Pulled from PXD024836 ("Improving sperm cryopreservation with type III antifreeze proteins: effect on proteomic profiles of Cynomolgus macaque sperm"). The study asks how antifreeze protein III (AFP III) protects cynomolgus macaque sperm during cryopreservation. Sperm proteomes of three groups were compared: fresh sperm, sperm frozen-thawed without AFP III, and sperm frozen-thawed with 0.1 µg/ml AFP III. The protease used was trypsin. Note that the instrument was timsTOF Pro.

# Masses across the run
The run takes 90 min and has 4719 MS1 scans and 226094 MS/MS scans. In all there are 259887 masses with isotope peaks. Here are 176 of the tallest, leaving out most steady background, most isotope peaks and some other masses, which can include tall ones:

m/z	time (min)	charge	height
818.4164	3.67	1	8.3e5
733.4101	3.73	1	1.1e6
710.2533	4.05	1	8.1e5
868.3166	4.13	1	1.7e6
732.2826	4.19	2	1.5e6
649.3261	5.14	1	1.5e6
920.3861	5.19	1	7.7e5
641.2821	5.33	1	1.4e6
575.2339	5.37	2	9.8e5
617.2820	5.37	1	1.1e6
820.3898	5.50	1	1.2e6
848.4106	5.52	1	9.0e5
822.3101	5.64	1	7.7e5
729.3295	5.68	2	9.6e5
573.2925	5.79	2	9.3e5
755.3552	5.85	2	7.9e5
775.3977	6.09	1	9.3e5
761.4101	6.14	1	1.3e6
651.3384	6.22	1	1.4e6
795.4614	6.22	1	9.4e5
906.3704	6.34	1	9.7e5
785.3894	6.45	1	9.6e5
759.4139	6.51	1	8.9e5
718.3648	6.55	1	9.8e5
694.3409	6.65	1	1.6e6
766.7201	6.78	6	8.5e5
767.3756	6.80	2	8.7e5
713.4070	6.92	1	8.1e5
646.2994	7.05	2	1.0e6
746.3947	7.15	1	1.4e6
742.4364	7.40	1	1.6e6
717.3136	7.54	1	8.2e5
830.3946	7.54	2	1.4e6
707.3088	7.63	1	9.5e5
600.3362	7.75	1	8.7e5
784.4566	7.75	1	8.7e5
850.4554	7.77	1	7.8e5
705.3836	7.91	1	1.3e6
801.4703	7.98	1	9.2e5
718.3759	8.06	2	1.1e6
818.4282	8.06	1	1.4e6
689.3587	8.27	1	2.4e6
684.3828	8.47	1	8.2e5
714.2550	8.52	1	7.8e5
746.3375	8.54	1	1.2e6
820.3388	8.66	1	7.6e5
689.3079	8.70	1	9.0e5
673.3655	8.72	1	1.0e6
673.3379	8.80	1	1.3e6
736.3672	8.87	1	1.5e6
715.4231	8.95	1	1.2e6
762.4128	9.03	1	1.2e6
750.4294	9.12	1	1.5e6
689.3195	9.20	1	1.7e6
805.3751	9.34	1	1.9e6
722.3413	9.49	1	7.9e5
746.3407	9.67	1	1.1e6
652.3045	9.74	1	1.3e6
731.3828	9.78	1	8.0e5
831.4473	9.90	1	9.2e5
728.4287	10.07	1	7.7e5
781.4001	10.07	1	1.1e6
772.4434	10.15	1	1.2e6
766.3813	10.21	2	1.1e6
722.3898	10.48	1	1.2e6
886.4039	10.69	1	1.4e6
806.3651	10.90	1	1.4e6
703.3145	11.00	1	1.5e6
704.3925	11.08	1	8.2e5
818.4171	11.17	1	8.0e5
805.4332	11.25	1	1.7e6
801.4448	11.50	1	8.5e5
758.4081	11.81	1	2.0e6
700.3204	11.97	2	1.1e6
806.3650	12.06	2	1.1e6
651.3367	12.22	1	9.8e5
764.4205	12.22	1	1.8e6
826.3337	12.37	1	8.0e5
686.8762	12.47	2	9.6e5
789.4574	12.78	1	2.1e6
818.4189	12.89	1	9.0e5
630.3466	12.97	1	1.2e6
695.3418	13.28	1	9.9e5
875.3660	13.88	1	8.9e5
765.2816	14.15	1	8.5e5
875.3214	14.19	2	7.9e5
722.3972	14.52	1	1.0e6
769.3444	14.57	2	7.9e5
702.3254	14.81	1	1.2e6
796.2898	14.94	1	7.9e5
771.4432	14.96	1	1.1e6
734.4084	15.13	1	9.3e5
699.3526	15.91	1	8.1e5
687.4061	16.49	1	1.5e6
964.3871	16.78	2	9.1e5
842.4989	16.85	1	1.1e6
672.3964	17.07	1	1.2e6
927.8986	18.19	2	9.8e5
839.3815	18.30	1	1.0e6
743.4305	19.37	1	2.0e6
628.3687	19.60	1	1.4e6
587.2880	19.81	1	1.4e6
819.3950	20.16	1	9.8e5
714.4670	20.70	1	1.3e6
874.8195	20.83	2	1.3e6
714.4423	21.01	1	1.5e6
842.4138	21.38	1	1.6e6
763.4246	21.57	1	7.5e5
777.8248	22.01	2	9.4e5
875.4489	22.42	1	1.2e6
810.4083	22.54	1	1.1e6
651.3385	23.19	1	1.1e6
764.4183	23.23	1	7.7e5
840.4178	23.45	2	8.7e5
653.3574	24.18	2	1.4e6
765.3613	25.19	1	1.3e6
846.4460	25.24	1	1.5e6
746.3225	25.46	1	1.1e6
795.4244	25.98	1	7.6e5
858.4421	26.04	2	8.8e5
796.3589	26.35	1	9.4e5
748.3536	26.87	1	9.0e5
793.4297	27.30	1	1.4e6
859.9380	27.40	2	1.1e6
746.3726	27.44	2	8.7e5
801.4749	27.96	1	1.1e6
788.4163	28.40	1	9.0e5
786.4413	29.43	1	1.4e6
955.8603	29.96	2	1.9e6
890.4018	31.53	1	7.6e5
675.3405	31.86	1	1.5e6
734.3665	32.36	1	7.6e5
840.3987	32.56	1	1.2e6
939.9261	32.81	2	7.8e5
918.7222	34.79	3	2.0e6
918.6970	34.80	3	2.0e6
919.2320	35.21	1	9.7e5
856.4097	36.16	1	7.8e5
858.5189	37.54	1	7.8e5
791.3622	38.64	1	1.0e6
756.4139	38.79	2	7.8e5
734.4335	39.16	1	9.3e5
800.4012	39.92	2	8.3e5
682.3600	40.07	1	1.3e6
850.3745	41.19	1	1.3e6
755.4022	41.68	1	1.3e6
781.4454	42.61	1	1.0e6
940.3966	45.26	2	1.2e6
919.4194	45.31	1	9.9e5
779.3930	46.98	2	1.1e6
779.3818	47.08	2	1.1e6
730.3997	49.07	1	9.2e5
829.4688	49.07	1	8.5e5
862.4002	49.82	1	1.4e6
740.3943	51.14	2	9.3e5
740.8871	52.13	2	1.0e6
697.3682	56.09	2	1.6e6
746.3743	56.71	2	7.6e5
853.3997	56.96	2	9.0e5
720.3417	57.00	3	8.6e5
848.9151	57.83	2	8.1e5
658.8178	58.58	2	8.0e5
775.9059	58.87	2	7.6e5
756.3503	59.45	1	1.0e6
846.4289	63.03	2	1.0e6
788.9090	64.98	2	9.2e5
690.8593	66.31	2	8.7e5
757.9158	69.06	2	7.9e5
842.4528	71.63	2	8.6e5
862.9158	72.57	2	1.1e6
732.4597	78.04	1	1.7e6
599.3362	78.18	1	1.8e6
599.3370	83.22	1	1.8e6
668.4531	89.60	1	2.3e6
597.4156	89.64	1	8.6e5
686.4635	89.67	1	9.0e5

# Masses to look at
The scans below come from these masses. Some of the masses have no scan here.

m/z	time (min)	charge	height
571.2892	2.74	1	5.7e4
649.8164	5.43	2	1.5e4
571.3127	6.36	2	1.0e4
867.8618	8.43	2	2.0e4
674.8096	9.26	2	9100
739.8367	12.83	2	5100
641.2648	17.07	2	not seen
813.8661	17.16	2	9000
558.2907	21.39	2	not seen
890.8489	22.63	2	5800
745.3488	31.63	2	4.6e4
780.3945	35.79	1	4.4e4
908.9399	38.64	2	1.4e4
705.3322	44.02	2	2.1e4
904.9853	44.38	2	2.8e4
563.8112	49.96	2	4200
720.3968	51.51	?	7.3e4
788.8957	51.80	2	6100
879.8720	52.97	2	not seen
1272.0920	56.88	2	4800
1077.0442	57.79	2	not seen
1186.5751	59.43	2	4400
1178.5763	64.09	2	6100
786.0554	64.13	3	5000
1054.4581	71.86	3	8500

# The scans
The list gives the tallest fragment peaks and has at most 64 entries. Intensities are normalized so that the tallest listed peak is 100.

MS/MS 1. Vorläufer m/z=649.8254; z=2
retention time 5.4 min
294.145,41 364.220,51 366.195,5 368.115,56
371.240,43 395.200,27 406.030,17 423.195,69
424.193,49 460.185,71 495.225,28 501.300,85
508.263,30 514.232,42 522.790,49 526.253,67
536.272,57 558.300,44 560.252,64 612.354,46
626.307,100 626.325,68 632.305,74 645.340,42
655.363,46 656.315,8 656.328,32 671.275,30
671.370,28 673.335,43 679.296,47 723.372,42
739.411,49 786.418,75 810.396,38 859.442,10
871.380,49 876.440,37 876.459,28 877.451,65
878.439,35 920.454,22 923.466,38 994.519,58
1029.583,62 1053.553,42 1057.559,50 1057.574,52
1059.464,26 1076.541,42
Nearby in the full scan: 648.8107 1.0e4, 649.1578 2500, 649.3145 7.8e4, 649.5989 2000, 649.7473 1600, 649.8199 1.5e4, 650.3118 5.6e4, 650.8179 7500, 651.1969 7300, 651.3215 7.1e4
Assignment: DIGHHLIHNN[Deamidated]K
Certainty: likely
Competing matches: DIGHHLIHN[Deamidated]NK (long shot)
Same sequence; the site is what is uncertain.
Ion assignments (best match): 626.325 [y(5)+]; 876.459 [y(7)+]; 423.195 [b(4)+]; 560.252 [b(5)+]; 673.335 [b(6)+]; 786.418 [b(7)+]; 923.466 [b(8)+]; 495.225 [y(4)-H2O+]; 859.442 [y(7)-NH3+]; 395.200 [a(4)+]; 645.340 [a(6)+]

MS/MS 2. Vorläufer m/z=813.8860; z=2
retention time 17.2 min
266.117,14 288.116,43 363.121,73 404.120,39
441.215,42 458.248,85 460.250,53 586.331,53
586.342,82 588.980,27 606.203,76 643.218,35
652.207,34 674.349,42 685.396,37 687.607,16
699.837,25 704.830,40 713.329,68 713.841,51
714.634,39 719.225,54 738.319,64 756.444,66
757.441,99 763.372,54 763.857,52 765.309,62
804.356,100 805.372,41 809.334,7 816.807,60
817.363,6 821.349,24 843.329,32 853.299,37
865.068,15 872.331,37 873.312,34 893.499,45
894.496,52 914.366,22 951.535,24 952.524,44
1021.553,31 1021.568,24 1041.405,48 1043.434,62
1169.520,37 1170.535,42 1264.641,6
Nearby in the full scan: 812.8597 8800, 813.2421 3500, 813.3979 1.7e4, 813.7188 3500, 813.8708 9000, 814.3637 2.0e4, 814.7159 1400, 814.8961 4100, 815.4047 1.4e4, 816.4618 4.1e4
Assignment: TTC[Carbamidomethyl]QDAGHAVKPWR
Certainty: near certain
Competing matches: none
Ion assignments: 458.248 [y(3)+]; 586.342 [y(4)+]; 685.396 [y(5)+]; 756.444 [y(6)+]; 893.499 [y(7)+]; 1021.568 [y(9)+]; 1264.641 [y(11)+]; 763.372 [y(13)++]; 606.203 [b(5)+]; 1169.520 [b(11)+]; 441.215 [y(3)-NH3+]; 805.372 [precursor-NH3++]

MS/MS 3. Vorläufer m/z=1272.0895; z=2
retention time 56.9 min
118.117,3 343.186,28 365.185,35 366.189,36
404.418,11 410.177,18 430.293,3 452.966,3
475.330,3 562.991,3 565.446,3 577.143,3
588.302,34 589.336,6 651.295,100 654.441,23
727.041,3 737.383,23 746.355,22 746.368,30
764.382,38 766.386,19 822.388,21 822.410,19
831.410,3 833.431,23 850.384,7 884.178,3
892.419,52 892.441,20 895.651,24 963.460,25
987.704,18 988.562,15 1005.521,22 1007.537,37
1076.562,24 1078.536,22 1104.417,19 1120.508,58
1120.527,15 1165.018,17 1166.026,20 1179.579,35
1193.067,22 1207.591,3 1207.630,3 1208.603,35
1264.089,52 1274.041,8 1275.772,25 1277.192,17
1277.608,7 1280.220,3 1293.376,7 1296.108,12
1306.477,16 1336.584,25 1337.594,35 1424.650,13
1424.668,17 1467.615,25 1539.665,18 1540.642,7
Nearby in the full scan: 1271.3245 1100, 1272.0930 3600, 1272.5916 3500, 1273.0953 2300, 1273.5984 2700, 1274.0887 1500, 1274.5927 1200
Assignment: LTSGEYIGALAMSEPNSGSDVVSMK
Certainty: very likely
Competing matches: none
Ion assignments: 365.185 [y(3)+]; 822.410 [y(8)+]; 1120.527 [y(11)+]; 1336.584 [y(13)+]; 1165.018 [y(23)++]; 651.295 [b(6)+]; 764.382 [b(7)+]; 892.441 [b(9)+]; 1005.521 [b(10)+]; 1076.562 [b(11)+]; 1207.591 [b(12)+]; 892.419 [y(9)-NH3+]; 746.368 [b(7)-H2O+]; 1337.594 [y(13)+ isotope]

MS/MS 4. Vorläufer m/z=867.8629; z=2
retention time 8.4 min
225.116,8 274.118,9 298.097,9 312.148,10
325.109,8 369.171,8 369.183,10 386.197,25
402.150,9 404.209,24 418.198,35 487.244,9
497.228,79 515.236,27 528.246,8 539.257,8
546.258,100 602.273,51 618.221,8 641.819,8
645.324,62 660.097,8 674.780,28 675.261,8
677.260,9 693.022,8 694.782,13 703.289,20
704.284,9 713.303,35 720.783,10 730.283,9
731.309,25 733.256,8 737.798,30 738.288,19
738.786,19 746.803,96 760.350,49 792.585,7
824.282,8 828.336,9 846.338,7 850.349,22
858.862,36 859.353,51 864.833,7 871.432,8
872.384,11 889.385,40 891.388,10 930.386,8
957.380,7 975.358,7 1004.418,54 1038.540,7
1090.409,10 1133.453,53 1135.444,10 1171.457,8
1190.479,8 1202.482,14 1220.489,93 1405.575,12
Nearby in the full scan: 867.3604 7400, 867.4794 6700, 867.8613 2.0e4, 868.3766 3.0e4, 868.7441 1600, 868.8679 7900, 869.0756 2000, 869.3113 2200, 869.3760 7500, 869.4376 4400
Assignment: ELSGQSEDEDVQNER
Certainty: near certain
Competing matches: none
Ion assignments: 418.198 [y(3)+]; 546.258 [y(4)+]; 645.324 [y(5)+]; 760.350 [y(6)+]; 889.385 [y(7)+]; 1004.418 [y(8)+]; 1133.453 [y(9)+]; 1220.489 [y(10)+]; 674.780 [y(11)++]; 1405.575 [y(12)+]; 703.289 [y(12)++]; 746.803 [y(13)++]; 515.236 [b(5)+]; 602.273 [b(6)+]; 731.309 [b(7)+]; 846.338 [b(8)+]; 1090.409 [b(10)+]; 528.246 [y(4)-H2O+]; 1202.482 [y(10)-H2O+]; 694.782 [y(12)-NH3++]; 737.798 [y(13)-H2O++]; 738.288 [y(13)-NH3++]; 312.148 [b(3)-H2O+]; 369.171 [b(4)-H2O+]; 497.228 [b(5)-H2O+]; 713.303 [b(7)-H2O+]; 828.336 [b(8)-H2O+]; 957.380 [b(9)-H2O+]; 1171.457 [b(11)-H2O+]; 487.244 [a(5)+]; 858.862 [precursor-H2O++]; 859.353 [precursor-NH3++]; 386.197 [internal LSGQ]; 738.786 [y(13)-NH3++ isotope]

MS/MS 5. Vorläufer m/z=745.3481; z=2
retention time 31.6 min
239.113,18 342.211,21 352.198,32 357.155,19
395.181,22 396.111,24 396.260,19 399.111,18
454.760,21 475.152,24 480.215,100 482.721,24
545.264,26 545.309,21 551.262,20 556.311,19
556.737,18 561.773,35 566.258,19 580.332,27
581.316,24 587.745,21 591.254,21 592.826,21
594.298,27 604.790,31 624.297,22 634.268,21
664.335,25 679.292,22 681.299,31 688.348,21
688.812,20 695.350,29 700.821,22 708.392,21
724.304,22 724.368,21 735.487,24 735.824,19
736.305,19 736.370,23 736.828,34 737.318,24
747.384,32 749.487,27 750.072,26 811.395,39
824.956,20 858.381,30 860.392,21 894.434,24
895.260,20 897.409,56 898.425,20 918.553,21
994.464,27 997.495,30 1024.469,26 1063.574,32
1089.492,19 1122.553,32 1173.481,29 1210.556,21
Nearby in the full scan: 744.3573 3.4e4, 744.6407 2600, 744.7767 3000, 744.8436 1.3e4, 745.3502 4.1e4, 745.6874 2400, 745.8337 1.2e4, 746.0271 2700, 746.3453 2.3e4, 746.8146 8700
Assignment: LGGDHLAFSC[Carbamidomethyl]DVAK
Certainty: near certain
Competing matches: none
Ion assignments: 679.292 [y(6)+]; 897.409 [y(8)+]; 688.812 [y(13)++]; 480.215 [b(5)+]; 664.335 [b(7)+]; 811.395 [b(8)+]; 898.425 [b(9)+]; 1173.481 [b(11)+]; 736.828 [precursor-NH3++]

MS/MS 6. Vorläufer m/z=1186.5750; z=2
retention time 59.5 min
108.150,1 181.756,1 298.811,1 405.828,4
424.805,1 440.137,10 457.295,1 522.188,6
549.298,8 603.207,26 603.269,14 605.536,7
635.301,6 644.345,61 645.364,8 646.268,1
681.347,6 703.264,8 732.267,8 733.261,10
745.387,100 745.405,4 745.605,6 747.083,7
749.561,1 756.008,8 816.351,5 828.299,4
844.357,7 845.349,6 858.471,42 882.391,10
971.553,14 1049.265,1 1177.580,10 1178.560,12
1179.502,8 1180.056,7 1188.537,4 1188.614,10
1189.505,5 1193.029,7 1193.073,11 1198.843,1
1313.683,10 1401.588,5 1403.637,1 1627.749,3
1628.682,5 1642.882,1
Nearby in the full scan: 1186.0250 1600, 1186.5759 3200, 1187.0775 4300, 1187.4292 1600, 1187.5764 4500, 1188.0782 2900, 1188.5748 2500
Assignment: YM[Oxidation]EYQLTNENVILTPGPAFR
Certainty: very likely
Competing matches: none
Ion assignments: 644.345 [y(6)+]; 745.405 [y(7)+]; 858.471 [y(8)+]; 971.553 [y(9)+]; 440.137 [b(3)+]; 603.207 [b(4)+]; 844.357 [b(6)+]; 1401.588 [b(11)+]; 1627.749 [b(13)+]; 816.351 [a(6)+]; 1177.580 [precursor-H2O++]

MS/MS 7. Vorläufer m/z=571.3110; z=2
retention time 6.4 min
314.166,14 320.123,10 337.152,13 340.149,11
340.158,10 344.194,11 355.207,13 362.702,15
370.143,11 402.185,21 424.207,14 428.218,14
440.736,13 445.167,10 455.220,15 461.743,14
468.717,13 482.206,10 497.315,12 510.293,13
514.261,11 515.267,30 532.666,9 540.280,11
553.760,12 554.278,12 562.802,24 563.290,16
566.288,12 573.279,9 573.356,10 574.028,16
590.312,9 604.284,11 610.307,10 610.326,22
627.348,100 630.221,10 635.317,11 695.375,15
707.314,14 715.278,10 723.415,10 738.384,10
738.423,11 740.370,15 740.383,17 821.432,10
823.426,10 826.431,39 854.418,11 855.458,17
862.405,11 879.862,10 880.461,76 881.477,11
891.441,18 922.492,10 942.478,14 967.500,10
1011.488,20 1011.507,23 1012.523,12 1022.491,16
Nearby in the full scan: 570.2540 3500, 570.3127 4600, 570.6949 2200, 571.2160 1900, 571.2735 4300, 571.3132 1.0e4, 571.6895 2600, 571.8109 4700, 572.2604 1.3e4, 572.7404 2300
Assignment: LMNRPQNLR
Certainty: very likely
Competing matches: none
Ion assignments: 627.348 [y(5)+]; 515.267 [b(4)+]; 740.383 [b(6)+]; 854.418 [b(7)+]; 967.500 [b(8)+]; 610.326 [y(5)-NH3+]; 880.461 [y(7)-NH3+]; 440.736 [y(7)-NH3++]; 1011.507 [y(8)-NH3+]; 340.158 [internal PQN]; 402.185 [internal MNR]

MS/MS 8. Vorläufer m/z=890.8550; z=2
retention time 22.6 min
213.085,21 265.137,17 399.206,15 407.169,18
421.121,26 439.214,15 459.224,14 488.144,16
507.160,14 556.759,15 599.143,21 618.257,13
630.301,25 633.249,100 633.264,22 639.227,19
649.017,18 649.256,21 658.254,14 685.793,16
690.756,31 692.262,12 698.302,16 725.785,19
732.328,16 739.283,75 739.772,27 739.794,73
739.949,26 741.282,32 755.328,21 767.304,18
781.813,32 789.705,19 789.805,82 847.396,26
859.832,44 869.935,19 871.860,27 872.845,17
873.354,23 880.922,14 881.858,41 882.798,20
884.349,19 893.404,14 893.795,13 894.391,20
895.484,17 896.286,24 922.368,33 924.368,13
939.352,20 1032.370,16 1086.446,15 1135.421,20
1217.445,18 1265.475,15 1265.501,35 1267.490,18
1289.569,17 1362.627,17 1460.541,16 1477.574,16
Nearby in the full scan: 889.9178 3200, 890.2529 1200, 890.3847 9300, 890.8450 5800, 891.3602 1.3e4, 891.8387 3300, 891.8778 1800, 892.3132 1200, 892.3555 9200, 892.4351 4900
Assignment: TTTPDPMDDTC[Carbamidomethyl]FSHR
Certainty: very likely
Competing matches: none
Ion assignments: 399.206 [y(3)+]; 922.368 [y(7)+]; 1265.501 [y(10)+]; 633.249 [y(10)++]; 690.756 [y(11)++]; 1477.574 [y(12)+]; 739.283 [y(12)++]; 789.805 [y(13)++]; 1460.541 [y(12)-NH3+]; 1217.445 [b(11)-H2O+]; 881.858 [precursor-H2O++]

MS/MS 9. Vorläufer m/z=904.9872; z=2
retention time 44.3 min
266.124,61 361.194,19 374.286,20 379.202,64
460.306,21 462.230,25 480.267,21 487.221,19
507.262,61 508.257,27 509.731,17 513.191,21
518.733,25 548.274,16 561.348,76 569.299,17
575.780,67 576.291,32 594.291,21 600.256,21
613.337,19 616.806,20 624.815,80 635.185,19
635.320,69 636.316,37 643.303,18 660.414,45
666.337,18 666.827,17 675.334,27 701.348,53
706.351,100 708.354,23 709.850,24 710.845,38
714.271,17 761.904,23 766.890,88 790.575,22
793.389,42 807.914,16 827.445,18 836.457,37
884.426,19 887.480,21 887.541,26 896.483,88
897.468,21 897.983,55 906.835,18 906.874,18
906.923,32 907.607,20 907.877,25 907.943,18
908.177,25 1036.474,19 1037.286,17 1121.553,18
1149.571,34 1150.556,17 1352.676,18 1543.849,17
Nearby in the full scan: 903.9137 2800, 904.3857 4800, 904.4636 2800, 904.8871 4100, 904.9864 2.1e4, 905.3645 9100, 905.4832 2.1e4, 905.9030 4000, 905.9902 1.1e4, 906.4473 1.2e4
Assignment: HQIQQASENIVTSILK
Certainty: near certain
Competing matches: none
Ion assignments: 460.306 [y(4)+]; 561.348 [y(5)+]; 660.414 [y(6)+]; 887.541 [y(8)+]; 1543.849 [y(14)+]; 836.457 [y(15)++]; 266.124 [b(2)+]; 379.202 [b(3)+]; 507.262 [b(4)+]; 635.320 [b(5)+]; 706.351 [b(6)+]; 793.389 [b(7)+]; 1036.474 [b(9)+]; 518.733 [b(9)++]; 1149.571 [b(10)+]; 624.815 [b(11)++]; 675.334 [b(12)++]; 827.445 [y(15)-H2O++]; 361.194 [b(3)-H2O+]; 509.731 [b(9)-H2O++]; 666.337 [b(12)-H2O++]; 666.827 [b(12)-NH3++]; 709.850 [b(13)-H2O++]; 766.890 [b(14)-NH3++]; 1121.553 [a(10)+]; 896.483 [precursor-NH3++]

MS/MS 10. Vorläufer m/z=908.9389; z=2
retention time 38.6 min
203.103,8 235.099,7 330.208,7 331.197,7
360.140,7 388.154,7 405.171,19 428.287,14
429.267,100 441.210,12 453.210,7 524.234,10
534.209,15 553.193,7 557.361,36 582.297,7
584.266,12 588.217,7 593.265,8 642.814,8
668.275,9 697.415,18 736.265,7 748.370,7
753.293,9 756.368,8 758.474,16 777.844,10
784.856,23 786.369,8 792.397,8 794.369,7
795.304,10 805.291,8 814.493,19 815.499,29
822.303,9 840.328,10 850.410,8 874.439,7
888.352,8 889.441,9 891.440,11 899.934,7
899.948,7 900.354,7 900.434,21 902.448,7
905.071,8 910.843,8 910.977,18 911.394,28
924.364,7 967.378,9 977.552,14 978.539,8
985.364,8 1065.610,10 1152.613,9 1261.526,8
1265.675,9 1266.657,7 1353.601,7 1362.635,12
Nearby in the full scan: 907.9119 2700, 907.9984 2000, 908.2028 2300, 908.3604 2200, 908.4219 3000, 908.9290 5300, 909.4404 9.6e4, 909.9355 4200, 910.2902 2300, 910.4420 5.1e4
Assignment: none found

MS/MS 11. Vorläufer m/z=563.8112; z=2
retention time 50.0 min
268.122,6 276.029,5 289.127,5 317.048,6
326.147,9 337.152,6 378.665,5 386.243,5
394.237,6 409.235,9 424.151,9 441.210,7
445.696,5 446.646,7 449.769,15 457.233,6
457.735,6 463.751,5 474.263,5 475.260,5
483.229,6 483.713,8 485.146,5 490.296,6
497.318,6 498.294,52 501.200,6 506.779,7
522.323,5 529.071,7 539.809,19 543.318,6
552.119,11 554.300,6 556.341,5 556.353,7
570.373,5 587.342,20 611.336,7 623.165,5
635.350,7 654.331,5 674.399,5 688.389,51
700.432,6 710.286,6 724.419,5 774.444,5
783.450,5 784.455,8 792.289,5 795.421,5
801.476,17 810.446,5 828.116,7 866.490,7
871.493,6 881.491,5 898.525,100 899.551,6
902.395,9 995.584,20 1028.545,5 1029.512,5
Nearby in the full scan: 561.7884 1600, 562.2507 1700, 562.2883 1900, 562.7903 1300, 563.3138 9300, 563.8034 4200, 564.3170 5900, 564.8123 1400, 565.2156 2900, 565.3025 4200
Assignment: MPPLTLEGIR
Certainty: near certain
Competing matches: none
Ion assignments: 474.263 [y(4)+]; 587.342 [y(5)+]; 688.389 [y(6)+]; 801.476 [y(7)+]; 898.525 [y(8)+]; 449.769 [y(8)++]; 995.584 [y(9)+]; 498.294 [y(9)++]; 326.147 [b(3)+]; 457.233 [y(4)-NH3+]; 783.450 [y(7)-H2O+]; 784.455 [y(7)-NH3+]; 881.491 [y(8)-NH3+]; 635.350 [b(6)-H2O+]; 522.323 [internal PPLTL]; 611.336 [internal PLTLEG]

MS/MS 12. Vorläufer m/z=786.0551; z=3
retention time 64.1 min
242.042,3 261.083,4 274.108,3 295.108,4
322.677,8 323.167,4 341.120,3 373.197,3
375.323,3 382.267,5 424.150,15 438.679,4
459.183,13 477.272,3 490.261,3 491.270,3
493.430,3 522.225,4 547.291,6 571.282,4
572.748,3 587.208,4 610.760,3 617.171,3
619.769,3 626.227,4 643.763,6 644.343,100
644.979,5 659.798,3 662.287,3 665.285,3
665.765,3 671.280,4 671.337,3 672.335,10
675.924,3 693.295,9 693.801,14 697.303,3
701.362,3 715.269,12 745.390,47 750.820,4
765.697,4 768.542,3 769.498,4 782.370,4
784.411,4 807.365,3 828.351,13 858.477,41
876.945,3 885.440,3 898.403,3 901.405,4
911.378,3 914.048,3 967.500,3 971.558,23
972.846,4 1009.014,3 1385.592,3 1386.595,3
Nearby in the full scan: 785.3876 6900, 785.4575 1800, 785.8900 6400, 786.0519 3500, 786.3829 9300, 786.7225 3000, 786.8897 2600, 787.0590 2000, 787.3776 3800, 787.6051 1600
Compared with scan 6, this peptide measures about 15.99 Da lighter. Recurring here: that scan's y(6)+, y(7)+, y(8)+ and y(9)+. Moved by the same mass: that scan's b(3)+ to 424.150, b(4)+ to 587.208, b(6)+ to 828.351, b(11)+ to 1385.592.
Assignment: YMEYQLTNENVILTPGPAFR
Certainty: near certain
Competing matches: none
Ion assignments: 547.291 [y(5)+]; 644.343 [y(6)+]; 322.677 [y(6)++]; 745.390 [y(7)+]; 373.197 [y(7)++]; 858.477 [y(8)+]; 971.558 [y(9)+]; 295.108 [b(2)+]; 424.150 [b(3)+]; 587.208 [b(4)+]; 715.269 [b(5)+]; 828.351 [b(6)+]; 1385.592 [b(11)+]; 477.272 [y(9)-H2O++]; 911.378 [b(7)-H2O+]; 323.167 [internal PGPA]; 1386.595 [b(11)+ isotope]

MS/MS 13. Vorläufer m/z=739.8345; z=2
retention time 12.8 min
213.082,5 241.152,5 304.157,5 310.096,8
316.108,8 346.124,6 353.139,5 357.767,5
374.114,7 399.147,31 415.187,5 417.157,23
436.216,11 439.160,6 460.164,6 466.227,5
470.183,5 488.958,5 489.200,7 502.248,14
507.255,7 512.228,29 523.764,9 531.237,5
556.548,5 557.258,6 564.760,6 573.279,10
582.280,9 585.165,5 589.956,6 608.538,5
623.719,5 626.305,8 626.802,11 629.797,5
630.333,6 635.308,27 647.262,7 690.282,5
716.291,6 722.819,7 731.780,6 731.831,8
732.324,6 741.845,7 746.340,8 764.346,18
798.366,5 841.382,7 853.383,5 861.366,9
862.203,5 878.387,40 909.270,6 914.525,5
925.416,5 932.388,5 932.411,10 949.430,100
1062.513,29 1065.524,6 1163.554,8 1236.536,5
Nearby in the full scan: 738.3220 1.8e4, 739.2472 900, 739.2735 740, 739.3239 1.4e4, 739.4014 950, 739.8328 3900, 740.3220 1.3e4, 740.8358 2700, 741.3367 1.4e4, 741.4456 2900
Assignment: ADETIANEQAM[Oxidation]AAK
Certainty: likely
Competing matches: ADETIANEQAMASK (long shot)
The fragments do not clearly separate these candidates.
Ion assignments (best match): 436.216 [y(4)+]; 507.255 [y(5)+]; 635.308 [y(6)+]; 764.346 [y(7)+]; 878.387 [y(8)+]; 949.430 [y(9)+]; 1062.513 [y(10)+]; 1163.554 [y(11)+]; 582.280 [y(11)++]; 316.108 [b(3)+]; 417.157 [b(4)+]; 746.340 [y(7)-H2O+]; 861.366 [y(8)-NH3+]; 932.411 [y(9)-NH3+]; 573.279 [y(11)-H2O++]; 399.147 [b(4)-H2O+]; 512.228 [b(5)-H2O+]

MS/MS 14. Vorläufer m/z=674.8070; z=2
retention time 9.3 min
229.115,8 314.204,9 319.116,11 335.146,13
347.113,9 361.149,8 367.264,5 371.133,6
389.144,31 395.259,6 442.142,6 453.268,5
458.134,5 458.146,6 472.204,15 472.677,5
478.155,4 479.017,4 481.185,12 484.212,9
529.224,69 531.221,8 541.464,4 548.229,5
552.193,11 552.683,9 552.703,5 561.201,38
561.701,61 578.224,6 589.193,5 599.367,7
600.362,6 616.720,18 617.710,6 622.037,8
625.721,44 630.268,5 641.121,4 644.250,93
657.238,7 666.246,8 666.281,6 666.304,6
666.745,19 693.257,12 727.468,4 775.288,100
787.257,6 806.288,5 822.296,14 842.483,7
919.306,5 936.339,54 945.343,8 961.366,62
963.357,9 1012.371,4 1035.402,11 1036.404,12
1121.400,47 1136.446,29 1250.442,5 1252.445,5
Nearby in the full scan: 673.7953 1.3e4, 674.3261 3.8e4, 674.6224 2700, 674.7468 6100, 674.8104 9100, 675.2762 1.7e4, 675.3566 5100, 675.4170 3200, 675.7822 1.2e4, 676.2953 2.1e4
Assignment: LVTVNEDC[Carbamidomethyl]NER
Certainty: near certain
Competing matches: none
Ion assignments: 578.224 [y(4)+]; 693.257 [y(5)+]; 822.296 [y(6)+]; 936.339 [y(7)+]; 1035.402 [y(8)+]; 1136.446 [y(9)+]; 314.204 [b(3)+]; 561.201 [y(4)-NH3+]; 919.306 [y(7)-NH3+]; 395.259 [b(4)-H2O+]; 1036.404 [y(8)+ isotope]

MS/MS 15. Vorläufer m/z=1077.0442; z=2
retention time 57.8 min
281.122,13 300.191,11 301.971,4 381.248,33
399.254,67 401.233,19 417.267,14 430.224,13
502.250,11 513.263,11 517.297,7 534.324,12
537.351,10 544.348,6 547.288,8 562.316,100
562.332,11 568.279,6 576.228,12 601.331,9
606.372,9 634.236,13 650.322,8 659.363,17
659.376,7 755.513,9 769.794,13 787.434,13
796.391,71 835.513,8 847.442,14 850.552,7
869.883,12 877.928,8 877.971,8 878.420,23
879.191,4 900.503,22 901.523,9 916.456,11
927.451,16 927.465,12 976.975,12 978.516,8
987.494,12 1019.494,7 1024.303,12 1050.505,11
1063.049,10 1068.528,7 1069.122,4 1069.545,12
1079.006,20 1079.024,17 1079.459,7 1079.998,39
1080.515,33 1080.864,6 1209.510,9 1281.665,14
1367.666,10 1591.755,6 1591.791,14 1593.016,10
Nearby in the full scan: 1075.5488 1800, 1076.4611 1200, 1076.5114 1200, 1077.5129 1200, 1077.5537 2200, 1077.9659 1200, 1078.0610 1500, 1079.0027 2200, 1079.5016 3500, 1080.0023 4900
Assignment: SLVVYPQIDYQNEGISSLK
Certainty: very likely
Competing matches: none
Ion assignments: 847.442 [y(8)+]; 1591.791 [y(14)+]; 796.391 [y(14)++]; 877.928 [y(15)++]; 927.465 [y(16)++]; 300.191 [b(3)+]; 399.254 [b(4)+]; 562.316 [b(5)+]; 659.376 [b(6)+]; 787.434 [b(7)+]; 900.503 [b(8)+]; 381.248 [b(4)-H2O+]; 534.324 [a(5)+]; 1068.528 [precursor-NH3++]

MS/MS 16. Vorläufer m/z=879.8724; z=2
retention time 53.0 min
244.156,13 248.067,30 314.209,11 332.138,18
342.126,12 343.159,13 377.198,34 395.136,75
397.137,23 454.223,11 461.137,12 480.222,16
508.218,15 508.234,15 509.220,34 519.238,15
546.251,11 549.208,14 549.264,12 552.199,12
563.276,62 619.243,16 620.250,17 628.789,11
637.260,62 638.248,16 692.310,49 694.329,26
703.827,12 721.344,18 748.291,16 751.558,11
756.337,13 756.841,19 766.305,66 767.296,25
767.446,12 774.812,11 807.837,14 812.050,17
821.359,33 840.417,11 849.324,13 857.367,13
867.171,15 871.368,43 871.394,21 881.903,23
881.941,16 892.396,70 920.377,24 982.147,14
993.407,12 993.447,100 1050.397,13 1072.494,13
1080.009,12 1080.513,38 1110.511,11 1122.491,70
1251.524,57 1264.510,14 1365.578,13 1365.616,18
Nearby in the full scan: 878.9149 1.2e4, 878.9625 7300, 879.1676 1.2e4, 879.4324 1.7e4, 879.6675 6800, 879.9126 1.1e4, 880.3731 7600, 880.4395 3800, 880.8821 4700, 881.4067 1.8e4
Assignment: SC[Carbamidomethyl]FLEETAEEWTEK
Certainty: near certain
Competing matches: none
Ion assignments: 377.198 [y(3)+]; 563.276 [y(4)+]; 692.310 [y(5)+]; 821.359 [y(6)+]; 892.396 [y(7)+]; 993.447 [y(8)+]; 1122.491 [y(9)+]; 1251.524 [y(10)+]; 756.337 [y(12)++]; 248.067 [b(2)+]; 395.136 [b(3)+]; 508.218 [b(4)+]; 637.260 [b(5)+]; 766.305 [b(6)+]; 546.251 [y(4)-NH3+]; 619.243 [b(5)-H2O+]; 748.291 [b(6)-H2O+]; 849.324 [b(7)-H2O+]; 920.377 [b(8)-H2O+]; 480.222 [a(4)+]; 871.368 [precursor-NH3++]; 519.238 [internal FLEE]; 756.841 [y(12)++ isotope]

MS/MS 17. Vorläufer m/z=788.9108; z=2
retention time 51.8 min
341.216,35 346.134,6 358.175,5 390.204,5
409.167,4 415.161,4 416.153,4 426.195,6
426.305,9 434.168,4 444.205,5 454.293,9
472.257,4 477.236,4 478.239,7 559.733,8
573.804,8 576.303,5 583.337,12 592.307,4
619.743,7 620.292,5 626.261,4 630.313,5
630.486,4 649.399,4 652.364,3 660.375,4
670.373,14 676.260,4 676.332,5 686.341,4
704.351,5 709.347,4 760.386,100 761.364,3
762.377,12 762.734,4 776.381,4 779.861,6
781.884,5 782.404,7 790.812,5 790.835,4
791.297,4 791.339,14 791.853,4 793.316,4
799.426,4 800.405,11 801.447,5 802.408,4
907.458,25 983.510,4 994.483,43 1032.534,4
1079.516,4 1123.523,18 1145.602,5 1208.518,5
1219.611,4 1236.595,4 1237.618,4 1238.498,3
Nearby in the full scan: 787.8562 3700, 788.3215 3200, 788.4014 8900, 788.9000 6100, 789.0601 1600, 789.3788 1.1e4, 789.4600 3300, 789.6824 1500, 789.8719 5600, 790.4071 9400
Assignment: LLNLESFPSVSQSR
Certainty: near certain
Competing matches: none
Ion assignments: 390.204 [y(3)+]; 477.236 [y(4)+]; 576.303 [y(5)+]; 760.386 [y(7)+]; 907.458 [y(8)+]; 994.483 [y(9)+]; 1123.523 [y(10)+]; 341.216 [b(3)+]; 454.293 [b(4)+]; 583.337 [b(5)+]; 670.373 [b(6)+]; 652.364 [b(6)-H2O+]; 799.426 [b(7)-H2O+]; 800.405 [b(7)-NH3+]; 983.510 [b(9)-H2O+]; 426.305 [a(4)+]; 444.205 [internal NLES]

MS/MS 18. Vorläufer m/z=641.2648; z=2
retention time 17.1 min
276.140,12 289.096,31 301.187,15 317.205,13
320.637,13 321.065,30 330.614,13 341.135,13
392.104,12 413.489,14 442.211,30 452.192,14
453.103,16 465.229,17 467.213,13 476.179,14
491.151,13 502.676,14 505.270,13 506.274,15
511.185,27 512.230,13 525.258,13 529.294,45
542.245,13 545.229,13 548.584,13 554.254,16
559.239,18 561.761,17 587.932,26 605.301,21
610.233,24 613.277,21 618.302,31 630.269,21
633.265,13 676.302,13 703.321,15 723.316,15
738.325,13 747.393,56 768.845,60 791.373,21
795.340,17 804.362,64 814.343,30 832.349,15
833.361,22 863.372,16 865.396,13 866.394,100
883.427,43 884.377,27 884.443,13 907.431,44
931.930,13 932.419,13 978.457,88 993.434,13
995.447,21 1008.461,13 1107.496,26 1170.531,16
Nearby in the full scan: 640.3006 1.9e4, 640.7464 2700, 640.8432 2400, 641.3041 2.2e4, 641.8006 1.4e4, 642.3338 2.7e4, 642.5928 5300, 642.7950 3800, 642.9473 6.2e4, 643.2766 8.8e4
Assignment: C[Carbamidomethyl]QSDWQC[Carbamidomethyl]LGK
Certainty: long shot
Competing matches: none
Ion assignments: 605.301 [y(5)+]; 791.373 [y(6)+]; 993.434 [y(8)+]; 289.096 [b(2)+]; 491.151 [b(4)+]

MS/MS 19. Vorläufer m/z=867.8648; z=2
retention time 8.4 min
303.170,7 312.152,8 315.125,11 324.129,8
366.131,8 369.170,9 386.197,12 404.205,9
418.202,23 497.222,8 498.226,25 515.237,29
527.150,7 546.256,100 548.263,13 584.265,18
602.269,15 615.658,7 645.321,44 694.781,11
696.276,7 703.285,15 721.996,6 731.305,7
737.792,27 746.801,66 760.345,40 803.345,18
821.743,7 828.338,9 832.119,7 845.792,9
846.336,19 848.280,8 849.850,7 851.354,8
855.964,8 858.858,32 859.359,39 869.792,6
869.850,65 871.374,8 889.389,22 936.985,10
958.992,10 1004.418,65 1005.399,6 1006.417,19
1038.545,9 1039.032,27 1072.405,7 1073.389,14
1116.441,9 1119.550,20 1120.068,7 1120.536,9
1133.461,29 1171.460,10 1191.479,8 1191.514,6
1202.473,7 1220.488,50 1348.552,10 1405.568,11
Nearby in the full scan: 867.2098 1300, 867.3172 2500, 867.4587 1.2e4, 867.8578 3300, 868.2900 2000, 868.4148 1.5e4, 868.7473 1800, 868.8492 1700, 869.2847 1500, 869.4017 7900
The same precursor as scan 4 and at about the same time. Shared peaks include that scan's y(6)+, y(7)+, y(8)+, y(9)+, y(10)+, y(12)+, y(12)++ and y(13)++.
Assignment: ELSGQSEDEDVQNER
Certainty: near certain
Competing matches: none
Ion assignments: 418.202 [y(3)+]; 546.256 [y(4)+]; 645.321 [y(5)+]; 760.345 [y(6)+]; 889.389 [y(7)+]; 1004.418 [y(8)+]; 1133.461 [y(9)+]; 1220.488 [y(10)+]; 1348.552 [y(11)+]; 1405.568 [y(12)+]; 703.285 [y(12)++]; 746.801 [y(13)++]; 803.345 [y(14)++]; 515.237 [b(5)+]; 602.269 [b(6)+]; 731.305 [b(7)+]; 846.336 [b(8)+]; 871.374 [y(7)-H2O+]; 1116.441 [y(9)-NH3+]; 1202.473 [y(10)-H2O+]; 694.781 [y(12)-NH3++]; 737.792 [y(13)-H2O++]; 312.152 [b(3)-H2O+]; 369.170 [b(4)-H2O+]; 497.222 [b(5)-H2O+]; 584.265 [b(6)-H2O+]; 828.338 [b(8)-H2O+]; 1072.405 [b(10)-H2O+]; 1073.389 [b(10)-NH3+]; 1171.460 [b(11)-H2O+]; 858.858 [precursor-H2O++]; 859.359 [precursor-NH3++]; 386.197 [internal LSGQ]

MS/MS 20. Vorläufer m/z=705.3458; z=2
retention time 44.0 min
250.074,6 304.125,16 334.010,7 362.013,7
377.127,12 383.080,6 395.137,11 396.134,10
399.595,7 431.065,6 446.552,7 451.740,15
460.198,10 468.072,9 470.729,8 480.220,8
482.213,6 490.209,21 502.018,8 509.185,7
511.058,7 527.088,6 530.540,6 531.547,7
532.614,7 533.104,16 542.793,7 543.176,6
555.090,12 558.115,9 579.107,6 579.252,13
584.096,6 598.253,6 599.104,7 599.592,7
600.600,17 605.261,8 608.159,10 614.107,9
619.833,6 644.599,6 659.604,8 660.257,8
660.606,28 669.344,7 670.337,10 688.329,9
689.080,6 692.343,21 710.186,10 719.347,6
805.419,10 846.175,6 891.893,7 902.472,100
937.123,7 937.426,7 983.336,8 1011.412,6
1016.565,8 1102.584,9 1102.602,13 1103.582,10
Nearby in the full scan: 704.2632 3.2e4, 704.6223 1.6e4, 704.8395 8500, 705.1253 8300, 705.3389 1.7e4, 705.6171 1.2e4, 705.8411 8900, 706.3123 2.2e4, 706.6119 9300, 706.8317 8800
Assignment: FC[Carbamidomethyl]SLPIITEDSK
Certainty: near certain
Competing matches: none
Ion assignments: 579.252 [y(5)+]; 692.343 [y(6)+]; 805.419 [y(7)+]; 902.472 [y(8)+]; 451.740 [y(8)++]; 1102.602 [y(10)+]; 395.137 [b(3)+]; 605.261 [b(5)+]; 460.198 [y(4)-H2O+]; 542.793 [y(10)-H2O++]; 377.127 [b(3)-H2O+]; 490.209 [b(4)-H2O+]

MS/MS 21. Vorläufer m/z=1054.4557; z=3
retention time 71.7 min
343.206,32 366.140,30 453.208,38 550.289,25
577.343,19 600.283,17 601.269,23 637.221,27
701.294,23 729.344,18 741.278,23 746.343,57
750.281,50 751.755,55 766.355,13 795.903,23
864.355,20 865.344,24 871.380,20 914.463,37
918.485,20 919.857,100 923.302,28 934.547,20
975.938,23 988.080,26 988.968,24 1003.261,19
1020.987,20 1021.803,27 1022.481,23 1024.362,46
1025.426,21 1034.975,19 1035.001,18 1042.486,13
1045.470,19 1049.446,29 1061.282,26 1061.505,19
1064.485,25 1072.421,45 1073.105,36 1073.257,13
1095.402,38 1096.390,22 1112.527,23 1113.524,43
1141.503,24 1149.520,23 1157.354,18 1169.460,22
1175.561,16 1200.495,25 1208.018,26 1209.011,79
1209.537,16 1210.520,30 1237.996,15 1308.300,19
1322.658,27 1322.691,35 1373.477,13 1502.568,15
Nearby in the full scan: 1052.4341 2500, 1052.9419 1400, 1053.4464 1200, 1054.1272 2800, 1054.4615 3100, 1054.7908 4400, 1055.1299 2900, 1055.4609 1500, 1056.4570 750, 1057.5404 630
Assignment: no confident match

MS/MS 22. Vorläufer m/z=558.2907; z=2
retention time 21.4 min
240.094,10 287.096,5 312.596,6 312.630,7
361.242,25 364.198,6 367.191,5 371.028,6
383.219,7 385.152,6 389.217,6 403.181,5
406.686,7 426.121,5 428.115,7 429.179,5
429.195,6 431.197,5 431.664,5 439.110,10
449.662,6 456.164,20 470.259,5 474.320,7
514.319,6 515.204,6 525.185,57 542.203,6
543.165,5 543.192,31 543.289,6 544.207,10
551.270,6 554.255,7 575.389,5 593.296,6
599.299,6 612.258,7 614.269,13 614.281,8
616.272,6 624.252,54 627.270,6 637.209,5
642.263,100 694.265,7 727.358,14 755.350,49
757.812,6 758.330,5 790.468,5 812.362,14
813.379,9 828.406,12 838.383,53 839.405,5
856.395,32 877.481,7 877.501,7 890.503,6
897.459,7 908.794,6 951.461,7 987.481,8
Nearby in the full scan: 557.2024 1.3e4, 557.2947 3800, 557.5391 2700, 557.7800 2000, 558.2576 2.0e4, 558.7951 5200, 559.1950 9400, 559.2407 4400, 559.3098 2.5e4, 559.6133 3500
Assignment: QESES[Dehydrated]VLTLK
Certainty: long shot
Competing matches: QES[Dehydrated]ESVLTLK (long shot); QESE[Dehydrated]SVLTLK (long shot); QE[Dehydrated]SESVLTLK (long shot)
Same sequence; the site is what is uncertain.
Ion assignments (best match): 361.242 [y(3)+]; 474.320 [y(4)+]; 543.192 [b(5)+]; 642.263 [b(6)+]; 755.350 [b(7)+]; 856.395 [b(8)+]; 240.094 [b(2)-H2O+]; 456.164 [b(4)-H2O+]; 525.185 [b(5)-H2O+]; 624.252 [b(6)-H2O+]; 838.383 [b(8)-H2O+]; 951.461 [b(9)-H2O+]; 515.204 [a(5)+]; 614.269 [a(6)+]; 727.358 [a(7)+]; 828.406 [a(8)+]

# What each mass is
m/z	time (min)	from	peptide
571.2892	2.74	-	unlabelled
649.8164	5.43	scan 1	DIGHHLIHNN[Deamidated]K (site uncertain)
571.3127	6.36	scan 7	LMNRPQNLR
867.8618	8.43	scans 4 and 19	ELSGQSEDEDVQNER
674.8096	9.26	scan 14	LVTVNEDC[Carbamidomethyl]NER
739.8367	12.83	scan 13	ADETIANEQAM[Oxidation]AAK (uncertain)
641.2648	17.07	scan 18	C[Carbamidomethyl]QSDWQC[Carbamidomethyl]LGK (only a guess)
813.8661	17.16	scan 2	TTC[Carbamidomethyl]QDAGHAVKPWR
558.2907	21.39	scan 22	QESES[Dehydrated]VLTLK (only a guess)
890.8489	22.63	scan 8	TTTPDPMDDTC[Carbamidomethyl]FSHR
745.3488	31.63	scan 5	LGGDHLAFSC[Carbamidomethyl]DVAK
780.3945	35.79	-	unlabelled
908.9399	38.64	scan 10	unlabelled
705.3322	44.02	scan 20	FC[Carbamidomethyl]SLPIITEDSK
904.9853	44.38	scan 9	HQIQQASENIVTSILK
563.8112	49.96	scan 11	MPPLTLEGIR
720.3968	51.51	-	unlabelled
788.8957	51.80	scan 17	LLNLESFPSVSQSR
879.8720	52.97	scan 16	SC[Carbamidomethyl]FLEETAEEWTEK
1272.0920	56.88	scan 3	LTSGEYIGALAMSEPNSGSDVVSMK
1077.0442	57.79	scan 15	SLVVYPQIDYQNEGISSLK
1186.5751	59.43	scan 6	YM[Oxidation]EYQLTNENVILTPGPAFR
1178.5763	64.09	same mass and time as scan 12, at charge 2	YMEYQLTNENVILTPGPAFR
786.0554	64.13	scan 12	YMEYQLTNENVILTPGPAFR
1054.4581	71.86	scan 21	unlabelled